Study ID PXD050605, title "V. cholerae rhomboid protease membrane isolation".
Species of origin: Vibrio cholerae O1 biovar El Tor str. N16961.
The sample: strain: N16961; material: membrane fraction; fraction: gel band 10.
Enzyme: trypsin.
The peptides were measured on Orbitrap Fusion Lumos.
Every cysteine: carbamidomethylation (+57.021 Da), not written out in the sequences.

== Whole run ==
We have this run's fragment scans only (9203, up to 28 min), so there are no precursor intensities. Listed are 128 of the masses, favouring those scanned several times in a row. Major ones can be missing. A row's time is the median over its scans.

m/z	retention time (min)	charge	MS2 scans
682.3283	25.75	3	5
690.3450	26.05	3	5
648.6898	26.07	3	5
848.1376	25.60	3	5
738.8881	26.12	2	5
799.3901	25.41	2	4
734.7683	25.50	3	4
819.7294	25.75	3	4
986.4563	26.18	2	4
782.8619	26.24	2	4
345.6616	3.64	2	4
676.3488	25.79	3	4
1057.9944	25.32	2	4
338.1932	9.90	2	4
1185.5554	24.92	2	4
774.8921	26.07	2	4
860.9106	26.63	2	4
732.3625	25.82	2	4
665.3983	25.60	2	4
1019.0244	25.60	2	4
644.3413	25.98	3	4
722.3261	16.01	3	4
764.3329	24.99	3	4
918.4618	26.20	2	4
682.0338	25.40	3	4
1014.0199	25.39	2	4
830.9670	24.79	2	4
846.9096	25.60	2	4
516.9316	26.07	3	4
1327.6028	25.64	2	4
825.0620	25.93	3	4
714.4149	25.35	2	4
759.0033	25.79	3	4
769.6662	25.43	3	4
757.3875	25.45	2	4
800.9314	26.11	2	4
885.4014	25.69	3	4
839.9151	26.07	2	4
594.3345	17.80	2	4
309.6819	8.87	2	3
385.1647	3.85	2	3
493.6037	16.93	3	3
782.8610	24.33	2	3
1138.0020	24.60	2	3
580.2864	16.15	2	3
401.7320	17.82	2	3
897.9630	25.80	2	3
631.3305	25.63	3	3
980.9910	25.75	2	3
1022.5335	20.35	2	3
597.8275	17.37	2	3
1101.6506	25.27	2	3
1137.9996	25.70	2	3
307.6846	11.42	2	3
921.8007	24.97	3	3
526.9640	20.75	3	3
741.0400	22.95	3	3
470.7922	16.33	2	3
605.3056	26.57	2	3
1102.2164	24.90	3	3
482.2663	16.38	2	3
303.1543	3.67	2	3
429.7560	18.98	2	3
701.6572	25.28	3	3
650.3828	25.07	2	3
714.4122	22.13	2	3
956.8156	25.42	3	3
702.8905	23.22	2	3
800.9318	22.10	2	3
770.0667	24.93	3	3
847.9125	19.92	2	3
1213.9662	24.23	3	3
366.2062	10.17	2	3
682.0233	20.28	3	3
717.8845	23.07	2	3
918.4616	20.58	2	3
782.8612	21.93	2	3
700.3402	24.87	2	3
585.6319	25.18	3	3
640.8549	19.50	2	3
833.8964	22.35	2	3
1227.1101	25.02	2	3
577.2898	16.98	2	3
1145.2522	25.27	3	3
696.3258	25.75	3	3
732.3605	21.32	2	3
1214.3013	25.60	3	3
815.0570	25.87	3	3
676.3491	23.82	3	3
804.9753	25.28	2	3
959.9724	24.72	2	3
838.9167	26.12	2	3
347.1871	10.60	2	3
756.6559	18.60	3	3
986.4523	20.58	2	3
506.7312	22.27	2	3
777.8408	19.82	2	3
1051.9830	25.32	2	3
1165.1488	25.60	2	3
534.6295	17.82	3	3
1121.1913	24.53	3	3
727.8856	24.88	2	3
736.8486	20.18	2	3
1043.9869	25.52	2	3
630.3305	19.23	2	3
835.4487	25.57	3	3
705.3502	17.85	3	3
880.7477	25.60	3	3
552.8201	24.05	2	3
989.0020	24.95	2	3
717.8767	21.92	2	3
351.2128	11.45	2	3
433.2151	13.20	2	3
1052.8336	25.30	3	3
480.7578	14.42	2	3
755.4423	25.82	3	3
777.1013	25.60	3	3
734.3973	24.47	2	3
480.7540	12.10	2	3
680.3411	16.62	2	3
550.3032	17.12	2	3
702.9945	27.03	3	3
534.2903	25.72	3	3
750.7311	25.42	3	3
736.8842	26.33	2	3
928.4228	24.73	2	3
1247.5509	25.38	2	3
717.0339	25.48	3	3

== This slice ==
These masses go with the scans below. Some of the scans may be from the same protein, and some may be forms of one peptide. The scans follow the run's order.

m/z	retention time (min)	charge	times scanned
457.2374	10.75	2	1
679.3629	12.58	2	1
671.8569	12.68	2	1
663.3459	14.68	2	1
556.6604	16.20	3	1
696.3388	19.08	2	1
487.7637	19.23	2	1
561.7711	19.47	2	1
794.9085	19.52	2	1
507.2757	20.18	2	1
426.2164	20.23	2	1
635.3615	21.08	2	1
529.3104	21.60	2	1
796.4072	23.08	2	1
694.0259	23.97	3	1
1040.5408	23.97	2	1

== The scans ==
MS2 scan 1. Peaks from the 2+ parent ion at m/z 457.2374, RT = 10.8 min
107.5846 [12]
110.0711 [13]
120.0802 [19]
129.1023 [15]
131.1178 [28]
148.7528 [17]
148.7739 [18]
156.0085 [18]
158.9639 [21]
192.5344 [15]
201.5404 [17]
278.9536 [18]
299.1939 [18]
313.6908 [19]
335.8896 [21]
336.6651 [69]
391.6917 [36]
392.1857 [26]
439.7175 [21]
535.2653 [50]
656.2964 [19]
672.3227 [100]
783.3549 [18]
Peptide call: IQHCVTR (50%); alternatively something unlisted (50%)
Protein: Pyruvate dehydrogenase complex repressor (VC_2415, Q9KPF3), if the peptide is right
Interpreted peaks:
672.3227 → y5
336.6651 → y5 2+
535.2653 → y4
391.6917 → y6-H2O 2+
392.1857 → y6-NH3 2+
783.3549 → y6-NH3
110.0711 → imm H

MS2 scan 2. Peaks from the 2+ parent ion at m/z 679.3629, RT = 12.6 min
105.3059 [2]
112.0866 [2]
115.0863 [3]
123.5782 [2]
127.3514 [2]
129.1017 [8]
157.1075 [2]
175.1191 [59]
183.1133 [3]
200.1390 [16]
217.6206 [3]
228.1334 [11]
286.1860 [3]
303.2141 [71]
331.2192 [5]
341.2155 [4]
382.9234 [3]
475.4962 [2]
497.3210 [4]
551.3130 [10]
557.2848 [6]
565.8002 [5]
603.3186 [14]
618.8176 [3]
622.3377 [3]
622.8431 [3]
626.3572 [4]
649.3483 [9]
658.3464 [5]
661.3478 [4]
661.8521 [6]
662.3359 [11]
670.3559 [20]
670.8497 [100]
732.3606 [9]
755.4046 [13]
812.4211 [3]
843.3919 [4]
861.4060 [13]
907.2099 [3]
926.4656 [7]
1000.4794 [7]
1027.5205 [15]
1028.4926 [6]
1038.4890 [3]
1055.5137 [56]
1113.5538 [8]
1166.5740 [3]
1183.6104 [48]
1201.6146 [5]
Peptide call: unidentified

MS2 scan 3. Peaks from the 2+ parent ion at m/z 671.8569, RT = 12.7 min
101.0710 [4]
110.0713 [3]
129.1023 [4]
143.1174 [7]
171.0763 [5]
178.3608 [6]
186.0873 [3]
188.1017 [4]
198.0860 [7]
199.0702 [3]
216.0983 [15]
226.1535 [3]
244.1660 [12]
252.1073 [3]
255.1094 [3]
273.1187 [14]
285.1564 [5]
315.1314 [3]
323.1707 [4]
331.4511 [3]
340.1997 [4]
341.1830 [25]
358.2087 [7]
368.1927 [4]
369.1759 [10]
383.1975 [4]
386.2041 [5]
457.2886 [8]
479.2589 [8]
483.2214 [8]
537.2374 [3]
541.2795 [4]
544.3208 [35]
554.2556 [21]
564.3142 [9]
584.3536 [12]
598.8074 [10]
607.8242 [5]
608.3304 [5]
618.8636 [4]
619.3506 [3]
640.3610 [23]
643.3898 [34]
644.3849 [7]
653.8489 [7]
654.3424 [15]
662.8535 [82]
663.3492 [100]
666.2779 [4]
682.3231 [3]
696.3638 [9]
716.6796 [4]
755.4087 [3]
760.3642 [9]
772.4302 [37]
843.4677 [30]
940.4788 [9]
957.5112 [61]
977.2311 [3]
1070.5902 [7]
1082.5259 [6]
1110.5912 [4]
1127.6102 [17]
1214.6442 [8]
Peptide call: QSGINAEVSGRPK (99%)
Protein: GTP pyrophosphokinase (VC_2451, H9L4Q9)
Interpreted peaks:
663.3492 → precursor-NH3 2+
662.8535 → precursor-H2O 2+
957.5112 → y9
772.4302 → y7
544.3208 → y5
643.3898 → y6
843.4677 → y8
554.2556 → b6-NH3
1127.6102 → y11
216.0983 → b2
273.1187 → b3
244.1660 → y2
369.1759 → b4-NH3
598.8074 → b12 2+
564.3142 → y11 2+
940.4788 → y9-NH3
457.2886 → y4
483.2214 → b5-NH3
1214.6442 → y12
479.2589 → y9 2+
1070.5902 → y10
358.2087 → a4
198.0860 → b2-H2O
1082.5259 → b11-NH3
608.3304 → y12 2+ isotope
386.2041 → b4
607.8242 → y12 2+
285.1564 → GIN internal
129.1023 → y1-H2O
188.1017 → a2
1110.5912 → y11-NH3
101.0710 → a1
541.2795 → b11-H2O 2+
368.1927 → b4-H2O
682.3231 → b7-H2O
755.4087 → y7-NH3
186.0873 → NA internal
199.0702 → b2-NH3
315.1314 → NAE internal
255.1094 → b3-H2O
226.1535 → y2-H2O

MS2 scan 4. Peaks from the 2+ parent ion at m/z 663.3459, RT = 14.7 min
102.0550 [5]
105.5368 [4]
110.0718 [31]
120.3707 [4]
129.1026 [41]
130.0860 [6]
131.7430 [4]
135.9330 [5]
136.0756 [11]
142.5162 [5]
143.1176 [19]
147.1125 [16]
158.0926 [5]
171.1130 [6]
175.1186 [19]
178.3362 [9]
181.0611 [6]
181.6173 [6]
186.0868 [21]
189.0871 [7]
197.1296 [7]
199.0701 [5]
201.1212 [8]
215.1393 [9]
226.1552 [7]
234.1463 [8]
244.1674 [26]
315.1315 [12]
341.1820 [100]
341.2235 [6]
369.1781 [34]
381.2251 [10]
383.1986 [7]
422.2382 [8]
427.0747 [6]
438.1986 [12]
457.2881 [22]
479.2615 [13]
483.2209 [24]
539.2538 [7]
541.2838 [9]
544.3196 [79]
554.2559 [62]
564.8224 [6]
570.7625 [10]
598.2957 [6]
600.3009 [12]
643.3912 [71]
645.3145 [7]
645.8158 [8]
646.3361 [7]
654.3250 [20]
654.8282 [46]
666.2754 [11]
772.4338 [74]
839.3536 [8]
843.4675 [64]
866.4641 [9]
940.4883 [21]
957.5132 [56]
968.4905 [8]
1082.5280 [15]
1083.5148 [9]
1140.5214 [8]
Compared with scan 3, the neutral mass is about 17.02 Da lighter. Recurring here: that scan's y2, y4, y5, y6, y7, y8, y9 and y9 2+. Moved by the same mass: that scan's b2 to 199.0701, b4 to 369.1781.
Peptide call: [Gln->pyro-Glu]-QSGINAEVSGRPK (99%)
Protein: GTP pyrophosphokinase (VC_2451, H9L4Q9)
Interpreted peaks:
341.1820 → a4
544.3196 → y5
772.4338 → y7
643.3912 → y6
843.4675 → y8
554.2559 → b6
957.5132 → y9
654.8282 → precursor-NH3 2+
129.1026 → y1-H2O
369.1781 → b4
244.1674 → y2
483.2209 → b5
457.2881 → y4
940.4883 → y9-NH3
186.0868 → NA internal
143.1176 → GI-CO internal
147.1125 → y1
1082.5280 → b11
479.2615 → y9 2+
315.1315 → NAE internal
666.2754 → b7-NH3
422.2382 → y8 2+
226.1552 → y2-H2O
181.0611 → b2-H2O
171.1130 → GI internal
130.0860 → y1-NH3
199.0701 → b2
158.0926 → NA-CO internal
102.0550 → imm E

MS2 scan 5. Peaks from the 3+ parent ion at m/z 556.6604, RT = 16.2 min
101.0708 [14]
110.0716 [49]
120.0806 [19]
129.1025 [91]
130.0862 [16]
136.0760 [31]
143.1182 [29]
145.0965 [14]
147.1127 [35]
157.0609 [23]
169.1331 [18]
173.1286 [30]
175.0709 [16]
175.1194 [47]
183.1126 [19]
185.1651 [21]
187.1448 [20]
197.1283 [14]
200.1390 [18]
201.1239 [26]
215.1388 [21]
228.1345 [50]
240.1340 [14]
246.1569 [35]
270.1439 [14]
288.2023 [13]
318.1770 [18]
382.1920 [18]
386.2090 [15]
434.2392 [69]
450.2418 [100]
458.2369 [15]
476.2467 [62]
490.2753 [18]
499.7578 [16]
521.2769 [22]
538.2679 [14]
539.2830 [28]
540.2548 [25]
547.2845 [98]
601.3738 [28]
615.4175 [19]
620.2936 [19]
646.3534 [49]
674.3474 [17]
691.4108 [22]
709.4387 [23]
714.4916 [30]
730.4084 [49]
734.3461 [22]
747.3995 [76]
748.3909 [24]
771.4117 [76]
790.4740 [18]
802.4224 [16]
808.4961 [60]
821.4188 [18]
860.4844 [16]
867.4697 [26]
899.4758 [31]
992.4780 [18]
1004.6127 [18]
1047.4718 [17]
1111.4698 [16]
Peptide call: LTKPAPTVITVAGTNGK (99%)
Protein: Dihydrofolate synthase/folylpolyglutamate synthase (VC_1001, Q9KTA2)
Interpreted peaks:
547.2845 → y6
129.1025 → y1-H2O
747.3995 → y8
476.2467 → y5
808.4961 → b8
228.1345 → VAG internal
646.3534 → y7
147.1127 → y1
691.4108 → b7-H2O
215.1388 → b2
187.1448 → a2
318.1770 → y3
1004.6127 → b10-H2O
130.0862 → y1-NH3
860.4844 → y9
458.2369 → y5-H2O
197.1283 → b2-H2O
270.1439 → APT internal

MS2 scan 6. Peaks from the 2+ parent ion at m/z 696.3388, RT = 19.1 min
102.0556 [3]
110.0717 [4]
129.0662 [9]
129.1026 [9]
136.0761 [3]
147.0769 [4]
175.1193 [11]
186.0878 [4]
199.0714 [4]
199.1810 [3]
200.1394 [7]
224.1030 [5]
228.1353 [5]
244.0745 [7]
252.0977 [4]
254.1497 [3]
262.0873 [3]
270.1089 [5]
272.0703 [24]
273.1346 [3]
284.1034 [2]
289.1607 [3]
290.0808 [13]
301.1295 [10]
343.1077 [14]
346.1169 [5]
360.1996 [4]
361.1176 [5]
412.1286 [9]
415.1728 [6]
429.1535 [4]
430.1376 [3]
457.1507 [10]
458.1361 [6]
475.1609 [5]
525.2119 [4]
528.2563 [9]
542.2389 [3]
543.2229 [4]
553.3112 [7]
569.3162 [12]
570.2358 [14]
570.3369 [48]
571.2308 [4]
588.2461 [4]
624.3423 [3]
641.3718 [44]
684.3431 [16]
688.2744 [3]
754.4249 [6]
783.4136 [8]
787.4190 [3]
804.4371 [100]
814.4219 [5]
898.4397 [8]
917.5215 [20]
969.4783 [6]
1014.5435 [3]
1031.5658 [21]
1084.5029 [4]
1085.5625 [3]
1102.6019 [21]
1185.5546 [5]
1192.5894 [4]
Peptide call: ECANIYAPLANR (99%)
Protein: GTP pyrophosphokinase (VC_2451, H9L4Q9)
Interpreted peaks:
804.4371 → y7
570.3369 → y5
641.3718 → y6
272.0703 → b2-H2O
1102.6019 → y10
1031.5658 → y9
917.5215 → y8
343.1077 → b3-H2O
570.2358 → b5-H2O
290.0808 → b2
175.1193 → y1
457.1507 → b4-H2O
200.1394 → NI-CO internal
553.3112 → y5-NH3
458.1361 → b4-NH3
346.1169 → CAN internal
475.1609 → b4
361.1176 → b3
228.1353 → NI internal
186.0878 → AN internal
588.2461 → b5
360.1996 → y3
136.0761 → imm Y
102.0556 → a1
624.3423 → y6-NH3
1014.5435 → y9-NH3
289.1607 → y2
262.0873 → a2
Probably co-isolated: YHNIIIM[Oxidation]TDADVDGSHIR, 3+, precursor 696.00. Ions: b2 301.1295, b3 415.1728, b4 528.2563, y5 569.3162, y6 684.3431, b6 754.4249, y7 783.4136, y8 898.4397, y9 969.4783, y10 1084.5029, y11 1185.5546

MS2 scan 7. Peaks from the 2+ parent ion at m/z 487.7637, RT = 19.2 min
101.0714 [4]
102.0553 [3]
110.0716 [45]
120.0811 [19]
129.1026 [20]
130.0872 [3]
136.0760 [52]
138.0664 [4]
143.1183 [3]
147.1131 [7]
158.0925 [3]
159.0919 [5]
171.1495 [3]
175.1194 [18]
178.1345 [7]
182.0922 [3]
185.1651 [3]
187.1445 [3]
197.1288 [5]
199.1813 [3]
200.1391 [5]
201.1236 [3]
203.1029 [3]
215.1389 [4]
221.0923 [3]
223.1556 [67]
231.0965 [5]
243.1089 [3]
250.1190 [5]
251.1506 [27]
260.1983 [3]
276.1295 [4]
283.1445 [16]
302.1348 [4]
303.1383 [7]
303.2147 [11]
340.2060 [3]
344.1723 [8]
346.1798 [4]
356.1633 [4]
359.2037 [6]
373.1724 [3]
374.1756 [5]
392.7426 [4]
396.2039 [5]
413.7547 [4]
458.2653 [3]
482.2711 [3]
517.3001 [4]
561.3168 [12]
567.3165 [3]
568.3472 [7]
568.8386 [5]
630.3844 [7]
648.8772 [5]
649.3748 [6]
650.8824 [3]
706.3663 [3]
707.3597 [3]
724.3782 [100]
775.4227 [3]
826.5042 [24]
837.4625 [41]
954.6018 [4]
Peptide call: HIYSIWR (99%)
Protein: GTP pyrophosphokinase (VC_2451, H9L4Q9)
Interpreted peaks:
724.3782 → y5
223.1556 → a2
136.0760 → imm Y
110.0716 → imm H
837.4625 → y6
251.1506 → b2
175.1194 → y1
561.3168 → y4
344.1723 → y2-NH3
396.2039 → b3-H2O
159.0919 → imm W
158.0925 → y1-NH3
201.1236 → SI internal
706.3663 → y5-H2O
Probably co-isolated: YFQAKPVIEQIK, 3+, precursor 488.61. Ions: y1 147.1131, y2 260.1983, y4 517.3001, y5 630.3844, y7 826.5042, y8 954.6018

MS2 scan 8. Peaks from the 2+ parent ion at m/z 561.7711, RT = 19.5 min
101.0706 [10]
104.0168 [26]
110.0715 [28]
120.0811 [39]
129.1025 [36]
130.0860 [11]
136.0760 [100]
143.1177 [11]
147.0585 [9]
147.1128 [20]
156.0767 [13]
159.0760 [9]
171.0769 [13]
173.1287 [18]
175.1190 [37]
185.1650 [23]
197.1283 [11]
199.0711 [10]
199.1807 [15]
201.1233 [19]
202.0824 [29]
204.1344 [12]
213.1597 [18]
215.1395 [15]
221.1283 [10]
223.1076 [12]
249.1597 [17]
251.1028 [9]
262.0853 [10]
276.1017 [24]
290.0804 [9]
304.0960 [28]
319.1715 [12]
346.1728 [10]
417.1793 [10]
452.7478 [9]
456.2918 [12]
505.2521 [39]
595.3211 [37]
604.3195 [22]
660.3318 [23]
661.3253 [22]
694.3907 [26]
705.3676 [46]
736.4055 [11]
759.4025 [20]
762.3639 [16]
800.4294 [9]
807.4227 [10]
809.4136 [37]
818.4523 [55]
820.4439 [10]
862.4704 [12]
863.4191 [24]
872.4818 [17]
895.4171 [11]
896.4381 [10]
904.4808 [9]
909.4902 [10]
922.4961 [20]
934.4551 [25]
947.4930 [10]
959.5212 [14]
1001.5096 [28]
Peptide call: TSATTWNWR (90%)
Protein: Dihydrofolate synthase/folylpolyglutamate synthase (VC_1001, Q9KTA2)
Interpreted peaks:
175.1190 → y1
934.4551 → y7
863.4191 → y6
661.3253 → y4
762.3639 → y5
171.0769 → b2-H2O
Probably co-isolated: YSLVEDIQR, 2+, precursor 561.79. Ions: b2 251.1028, y5 660.3318, y6 759.4025, y7 872.4818, y8 959.5212

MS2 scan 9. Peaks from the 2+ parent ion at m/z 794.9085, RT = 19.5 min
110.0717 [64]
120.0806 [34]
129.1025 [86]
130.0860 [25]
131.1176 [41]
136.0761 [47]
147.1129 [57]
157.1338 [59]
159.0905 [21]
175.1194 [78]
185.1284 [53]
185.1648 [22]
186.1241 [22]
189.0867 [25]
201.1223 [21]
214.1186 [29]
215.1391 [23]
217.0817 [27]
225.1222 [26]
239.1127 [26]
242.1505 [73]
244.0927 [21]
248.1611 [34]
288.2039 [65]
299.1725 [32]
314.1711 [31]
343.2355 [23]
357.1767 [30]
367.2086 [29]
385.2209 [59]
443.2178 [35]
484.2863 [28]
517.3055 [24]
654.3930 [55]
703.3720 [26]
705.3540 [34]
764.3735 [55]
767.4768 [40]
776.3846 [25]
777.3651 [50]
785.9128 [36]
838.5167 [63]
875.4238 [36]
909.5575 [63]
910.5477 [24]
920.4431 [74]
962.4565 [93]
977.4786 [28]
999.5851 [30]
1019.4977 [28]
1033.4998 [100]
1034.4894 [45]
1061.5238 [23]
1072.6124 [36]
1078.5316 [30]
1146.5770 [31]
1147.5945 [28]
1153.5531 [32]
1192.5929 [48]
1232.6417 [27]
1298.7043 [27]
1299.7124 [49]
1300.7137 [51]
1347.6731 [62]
Peptide call: LQDCYAALGIVHTK (99%)
Protein: GTP pyrophosphokinase (VC_2451, H9L4Q9)
Interpreted peaks:
129.1025 → y1-H2O
242.1505 → b2
110.0717 → imm H
909.5575 → y9
838.5167 → y8
1347.6731 → y12
385.2209 → y3
147.1129 → y1
654.3930 → y6
136.0761 → imm Y
767.4768 → y7
785.9128 → precursor-H2O 2+
1072.6124 → y10
248.1611 → y2
357.1767 → b3
367.2086 → y3-H2O
484.2863 → y4
1232.6417 → y11
225.1222 → b2-NH3
130.0860 → y1-NH3

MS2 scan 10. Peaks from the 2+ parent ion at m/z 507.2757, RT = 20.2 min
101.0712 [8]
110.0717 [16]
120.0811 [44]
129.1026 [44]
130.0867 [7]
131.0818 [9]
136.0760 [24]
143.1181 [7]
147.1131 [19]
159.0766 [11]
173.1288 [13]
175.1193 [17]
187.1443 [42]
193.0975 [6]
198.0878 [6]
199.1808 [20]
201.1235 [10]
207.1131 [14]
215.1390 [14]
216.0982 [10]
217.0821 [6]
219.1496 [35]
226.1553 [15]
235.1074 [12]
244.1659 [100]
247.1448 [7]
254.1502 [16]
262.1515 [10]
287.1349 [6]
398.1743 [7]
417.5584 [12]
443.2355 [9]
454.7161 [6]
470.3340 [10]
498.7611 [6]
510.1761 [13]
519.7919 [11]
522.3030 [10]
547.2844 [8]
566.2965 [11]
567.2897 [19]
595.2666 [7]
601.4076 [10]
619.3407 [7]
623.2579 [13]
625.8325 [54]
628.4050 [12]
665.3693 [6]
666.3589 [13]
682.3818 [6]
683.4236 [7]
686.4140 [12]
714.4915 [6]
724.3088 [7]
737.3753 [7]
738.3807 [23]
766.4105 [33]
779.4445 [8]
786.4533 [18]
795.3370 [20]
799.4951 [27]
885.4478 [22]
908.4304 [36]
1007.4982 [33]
Peptide call: KFTDFLSR (85%); alternatively something unlisted (15%)
Interpreted peaks:
120.0811 → imm F
738.3807 → y6
885.4478 → y7
175.1193 → y1
522.3030 → y4
262.1515 → y2
498.7611 → precursor-NH3 2+

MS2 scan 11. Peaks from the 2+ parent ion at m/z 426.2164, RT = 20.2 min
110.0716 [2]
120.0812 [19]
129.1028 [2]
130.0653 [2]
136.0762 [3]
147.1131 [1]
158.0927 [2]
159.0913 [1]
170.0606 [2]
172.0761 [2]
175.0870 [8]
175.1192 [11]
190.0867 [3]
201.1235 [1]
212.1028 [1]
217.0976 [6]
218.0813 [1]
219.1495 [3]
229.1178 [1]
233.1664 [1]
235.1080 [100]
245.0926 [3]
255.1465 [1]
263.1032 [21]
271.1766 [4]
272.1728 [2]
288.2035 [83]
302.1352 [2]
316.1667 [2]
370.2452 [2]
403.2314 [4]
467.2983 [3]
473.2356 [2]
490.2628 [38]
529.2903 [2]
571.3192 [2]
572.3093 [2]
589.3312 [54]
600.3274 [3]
Peptide call: DFVSDLR (99%)
Protein: GTP pyrophosphokinase (VC_2451, H9L4Q9)
Interpreted peaks:
235.1080 → a2
288.2035 → y2
589.3312 → y5
490.2628 → y4
263.1032 → b2
120.0812 → imm F
175.1192 → y1
403.2314 → y3
271.1766 → y2-NH3
245.0926 → b2-H2O
571.3192 → y5-H2O
158.0927 → y1-NH3
572.3093 → y5-NH3
302.1352 → VSD internal
473.2356 → y4-NH3
201.1235 → DL-CO internal
229.1178 → DL internal

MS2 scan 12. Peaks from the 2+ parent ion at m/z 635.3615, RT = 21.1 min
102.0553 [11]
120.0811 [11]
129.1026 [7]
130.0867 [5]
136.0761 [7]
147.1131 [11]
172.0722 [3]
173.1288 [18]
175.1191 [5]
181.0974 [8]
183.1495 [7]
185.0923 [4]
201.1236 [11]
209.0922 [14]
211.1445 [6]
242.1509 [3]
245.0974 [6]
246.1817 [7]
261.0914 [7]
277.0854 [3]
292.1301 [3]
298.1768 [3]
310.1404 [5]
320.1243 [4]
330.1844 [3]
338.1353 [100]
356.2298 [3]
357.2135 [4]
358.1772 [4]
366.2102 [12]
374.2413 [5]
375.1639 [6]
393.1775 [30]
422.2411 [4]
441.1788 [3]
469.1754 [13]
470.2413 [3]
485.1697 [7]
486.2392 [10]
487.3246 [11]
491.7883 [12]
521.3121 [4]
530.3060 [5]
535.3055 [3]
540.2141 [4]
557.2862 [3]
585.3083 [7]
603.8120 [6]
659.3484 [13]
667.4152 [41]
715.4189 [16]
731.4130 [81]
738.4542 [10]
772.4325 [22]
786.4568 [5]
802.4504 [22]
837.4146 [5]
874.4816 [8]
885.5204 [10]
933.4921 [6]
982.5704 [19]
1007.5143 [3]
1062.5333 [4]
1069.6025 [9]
Peptide call: SLSPLLEQNIR (99%)
Protein: Pyruvate dehydrogenase complex repressor (VC_2415, Q9KPF3)
Interpreted peaks:
772.4325 → y6
982.5704 → y8
173.1288 → a2
659.3484 → y5
491.7883 → y8 2+
201.1236 → b2
102.0553 → imm E
885.5204 → y7
1069.6025 → y9
530.3060 → y4
175.1191 → y1
535.3055 → y9 2+

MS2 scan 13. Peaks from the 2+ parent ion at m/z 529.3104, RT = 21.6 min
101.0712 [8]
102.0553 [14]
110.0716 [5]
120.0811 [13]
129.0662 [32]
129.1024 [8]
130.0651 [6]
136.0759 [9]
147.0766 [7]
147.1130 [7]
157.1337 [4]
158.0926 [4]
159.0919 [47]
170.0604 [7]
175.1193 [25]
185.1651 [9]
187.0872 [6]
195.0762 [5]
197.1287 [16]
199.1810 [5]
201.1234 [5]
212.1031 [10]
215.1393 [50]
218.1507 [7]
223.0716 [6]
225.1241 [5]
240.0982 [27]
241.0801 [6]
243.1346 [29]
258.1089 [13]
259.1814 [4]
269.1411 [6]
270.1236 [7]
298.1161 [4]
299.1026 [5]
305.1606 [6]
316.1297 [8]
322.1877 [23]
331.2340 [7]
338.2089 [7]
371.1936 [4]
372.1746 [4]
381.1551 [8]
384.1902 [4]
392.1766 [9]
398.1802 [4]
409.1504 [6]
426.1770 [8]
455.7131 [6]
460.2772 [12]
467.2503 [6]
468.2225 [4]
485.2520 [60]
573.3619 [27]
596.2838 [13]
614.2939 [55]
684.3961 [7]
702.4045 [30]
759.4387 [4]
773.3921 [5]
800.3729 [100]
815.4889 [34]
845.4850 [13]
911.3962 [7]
Peptide call: EILEIELAK (99%)
Protein: GTP pyrophosphokinase (VC_2451, H9L4Q9)
Interpreted peaks:
215.1393 → a2
815.4889 → y7
702.4045 → y6
243.1346 → b2
573.3619 → y5
102.0553 → a1
460.2772 → y4
129.1024 → y1-H2O
147.1130 → y1
218.1507 → y2
338.2089 → b3-H2O
331.2340 → y3
684.3961 → y6-H2O
467.2503 → b4-H2O
201.1234 → y2-NH3
225.1241 → b2-H2O
372.1746 → EIE internal

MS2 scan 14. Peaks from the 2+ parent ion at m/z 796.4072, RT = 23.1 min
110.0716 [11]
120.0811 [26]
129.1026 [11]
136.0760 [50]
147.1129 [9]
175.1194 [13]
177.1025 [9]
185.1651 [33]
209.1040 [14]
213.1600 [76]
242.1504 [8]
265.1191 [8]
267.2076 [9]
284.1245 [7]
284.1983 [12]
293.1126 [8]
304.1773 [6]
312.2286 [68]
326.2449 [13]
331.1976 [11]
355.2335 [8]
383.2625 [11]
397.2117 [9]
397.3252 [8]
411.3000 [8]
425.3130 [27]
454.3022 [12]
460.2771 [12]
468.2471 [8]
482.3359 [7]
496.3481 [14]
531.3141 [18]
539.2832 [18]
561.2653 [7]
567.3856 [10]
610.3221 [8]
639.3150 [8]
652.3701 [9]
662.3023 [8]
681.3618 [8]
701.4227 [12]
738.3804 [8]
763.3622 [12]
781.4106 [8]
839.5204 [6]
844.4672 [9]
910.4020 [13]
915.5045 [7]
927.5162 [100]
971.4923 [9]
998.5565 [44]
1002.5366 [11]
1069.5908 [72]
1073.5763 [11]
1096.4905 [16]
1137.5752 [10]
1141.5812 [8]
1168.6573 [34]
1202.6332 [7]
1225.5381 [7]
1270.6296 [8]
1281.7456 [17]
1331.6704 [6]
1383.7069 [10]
Peptide call: HALEGICAYFAALR (80%); alternatively something unlisted (20%)
Protein: Pyruvate dehydrogenase complex repressor (VC_2415, Q9KPF3), if the peptide is right
Interpreted peaks:
136.0760 → imm Y
120.0811 → imm F
209.1040 → b2
175.1194 → y1
763.3622 → b7-H2O
110.0716 → imm H
1383.7069 → y12
971.4923 → y8
1141.5812 → y10
1270.6296 → y11
304.1773 → b3-H2O
Probably co-isolated: VLVLVAAPEGIAALEK, 2+, precursor 796.98. Ions: y1 147.1129, b2 213.1600, b3 312.2286, b4 425.3130, y4 460.2771, y5 531.3141, y7 701.4227, y9 927.5162, y10 998.5565, y11 1069.5908, y12 1168.6573, y13 1281.7456

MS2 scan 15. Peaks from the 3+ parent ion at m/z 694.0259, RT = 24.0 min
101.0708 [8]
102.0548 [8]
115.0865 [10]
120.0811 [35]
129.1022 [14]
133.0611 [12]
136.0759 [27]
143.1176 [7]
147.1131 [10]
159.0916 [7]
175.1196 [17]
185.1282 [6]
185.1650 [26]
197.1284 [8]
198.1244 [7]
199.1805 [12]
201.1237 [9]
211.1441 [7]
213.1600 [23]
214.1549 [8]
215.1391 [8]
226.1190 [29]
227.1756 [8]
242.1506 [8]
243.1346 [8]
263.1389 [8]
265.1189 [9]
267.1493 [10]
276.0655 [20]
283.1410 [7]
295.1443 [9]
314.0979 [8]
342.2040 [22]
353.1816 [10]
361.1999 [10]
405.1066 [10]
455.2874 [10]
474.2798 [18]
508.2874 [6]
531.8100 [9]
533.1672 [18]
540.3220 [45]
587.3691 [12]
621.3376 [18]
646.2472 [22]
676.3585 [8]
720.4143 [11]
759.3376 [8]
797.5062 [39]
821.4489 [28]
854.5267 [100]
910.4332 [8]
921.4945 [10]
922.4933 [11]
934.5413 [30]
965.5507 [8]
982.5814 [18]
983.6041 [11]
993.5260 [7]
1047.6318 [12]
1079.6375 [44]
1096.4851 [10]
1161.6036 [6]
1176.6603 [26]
Peptide call: DCEQLLAGNPQGPLLLWR (99%)
Protein: GTP pyrophosphokinase (VC_2451, H9L4Q9)
Interpreted peaks:
854.5267 → y7
540.3220 → y9 2+
1079.6375 → y9
797.5062 → y6
226.1190 → PQ internal
1176.6603 → y10-NH3
646.2472 → b5
276.0655 → b2
982.5814 → y8
474.2798 → y3
533.1672 → b4
175.1196 → y1
587.3691 → y4
199.1805 → LL-CO internal
361.1999 → y2
405.1066 → b3
531.8100 → y9-NH3 2+
214.1549 → QL-CO internal
101.0708 → imm Q
102.0548 → imm E
227.1756 → LL internal
965.5507 → y8-NH3
242.1506 → QL internal
759.3376 → b6
283.1410 → PQG internal
211.1441 → PL internal
159.0916 → imm W
198.1244 → PQ-CO internal
185.1282 → LA internal
Probably co-isolated: LVEILTVFGAAQK, 2+, precursor 694.91. Ions: y1 147.1131, b2 213.1600, b3 342.2040, b4 455.2874, y6 621.3376, y8 821.4489, y9 934.5413

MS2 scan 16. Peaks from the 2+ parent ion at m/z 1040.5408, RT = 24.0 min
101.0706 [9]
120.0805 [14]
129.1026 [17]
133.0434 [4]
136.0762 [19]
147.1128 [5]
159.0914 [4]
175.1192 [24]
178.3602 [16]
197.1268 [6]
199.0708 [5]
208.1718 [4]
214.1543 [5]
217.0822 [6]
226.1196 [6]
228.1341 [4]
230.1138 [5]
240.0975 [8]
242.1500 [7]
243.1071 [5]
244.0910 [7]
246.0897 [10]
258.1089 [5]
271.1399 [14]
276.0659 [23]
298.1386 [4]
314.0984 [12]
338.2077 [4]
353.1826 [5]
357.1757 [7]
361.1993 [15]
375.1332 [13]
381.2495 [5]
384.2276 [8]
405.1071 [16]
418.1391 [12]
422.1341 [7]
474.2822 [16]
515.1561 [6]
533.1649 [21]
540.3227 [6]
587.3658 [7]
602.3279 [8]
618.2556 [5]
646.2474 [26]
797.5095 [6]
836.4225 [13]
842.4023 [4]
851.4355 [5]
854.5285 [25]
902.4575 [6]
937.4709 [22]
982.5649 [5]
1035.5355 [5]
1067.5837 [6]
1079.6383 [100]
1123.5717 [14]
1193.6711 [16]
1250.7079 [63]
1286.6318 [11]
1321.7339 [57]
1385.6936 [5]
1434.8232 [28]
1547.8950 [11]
The same neutral mass as scan 15, at another charge and at about the same time. The peaks in common include that scan's y1, y2, y3, y4, y6, y7, y9 and y9 2+.
Peptide call: DCEQLLAGNPQGPLLLWR (99%)
Protein: GTP pyrophosphokinase (VC_2451, H9L4Q9)
Interpreted peaks:
1079.6383 → y9
1250.7079 → y11
1321.7339 → y12
1434.8232 → y13
646.2474 → b5
854.5285 → y7
175.1192 → y1
276.0659 → b2
533.1649 → b4
1193.6711 → y10
405.1071 → b3
474.2822 → y3
361.1993 → y2
418.1391 → CEQ internal
1547.8950 → y14
101.0706 → imm Q
240.0975 → EQ-H2O internal
587.3658 → y4
242.1500 → QL internal
797.5095 → y6
226.1196 → PQ internal
515.1561 → b4-H2O
540.3227 → y9 2+
258.1089 → EQ internal
618.2556 → a5
230.1138 → EQ-CO internal
214.1543 → QL-CO internal
381.2495 → GPLL internal
243.1071 → AGN internal
133.0434 → imm C(cam)
159.0914 → imm W

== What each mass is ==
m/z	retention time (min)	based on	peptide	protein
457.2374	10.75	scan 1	IQHCVTR (uncertain)	Pyruvate dehydrogenase complex repressor (Q9KPF3), if the peptide is right
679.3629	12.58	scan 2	unknown	-
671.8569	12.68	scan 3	QSGINAEVSGRPK	GTP pyrophosphokinase (H9L4Q9)
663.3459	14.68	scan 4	[Gln->pyro-Glu]-QSGINAEVSGRPK	GTP pyrophosphokinase (H9L4Q9)
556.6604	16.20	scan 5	LTKPAPTVITVAGTNGK	Dihydrofolate synthase/folylpolyglutamate synthase (Q9KTA2)
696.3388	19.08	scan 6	ECANIYAPLANR	GTP pyrophosphokinase (H9L4Q9)
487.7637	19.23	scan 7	HIYSIWR	GTP pyrophosphokinase (H9L4Q9)
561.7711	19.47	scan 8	TSATTWNWR	Dihydrofolate synthase/folylpolyglutamate synthase (Q9KTA2)
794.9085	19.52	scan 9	LQDCYAALGIVHTK	GTP pyrophosphokinase (H9L4Q9)
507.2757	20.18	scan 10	KFTDFLSR	-
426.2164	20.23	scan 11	DFVSDLR	GTP pyrophosphokinase (H9L4Q9)
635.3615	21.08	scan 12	SLSPLLEQNIR	Pyruvate dehydrogenase complex repressor (Q9KPF3)
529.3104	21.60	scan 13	EILEIELAK	GTP pyrophosphokinase (H9L4Q9)
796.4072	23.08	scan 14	HALEGICAYFAALR (uncertain)	Pyruvate dehydrogenase complex repressor (Q9KPF3), if the peptide is right
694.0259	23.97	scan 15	DCEQLLAGNPQGPLLLWR	GTP pyrophosphokinase (H9L4Q9)
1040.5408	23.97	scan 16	DCEQLLAGNPQGPLLLWR	GTP pyrophosphokinase (H9L4Q9)

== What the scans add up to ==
- Scans 3, 4, 6, 7, 9, 11, 13, 15 and 16: 7 peptides of GTP pyrophosphokinase (VC_2451, H9L4Q9). These scans cover residues 40-57, 176-187, 230-236, 241-260, 285-298 and 507-515 of its 738 residues.
- Scans 5 and 8: 2 peptides of Dihydrofolate synthase/folylpolyglutamate synthase (VC_1001, Q9KTA2). These scans cover residues 44-60 and 232-240 of its 421 residues.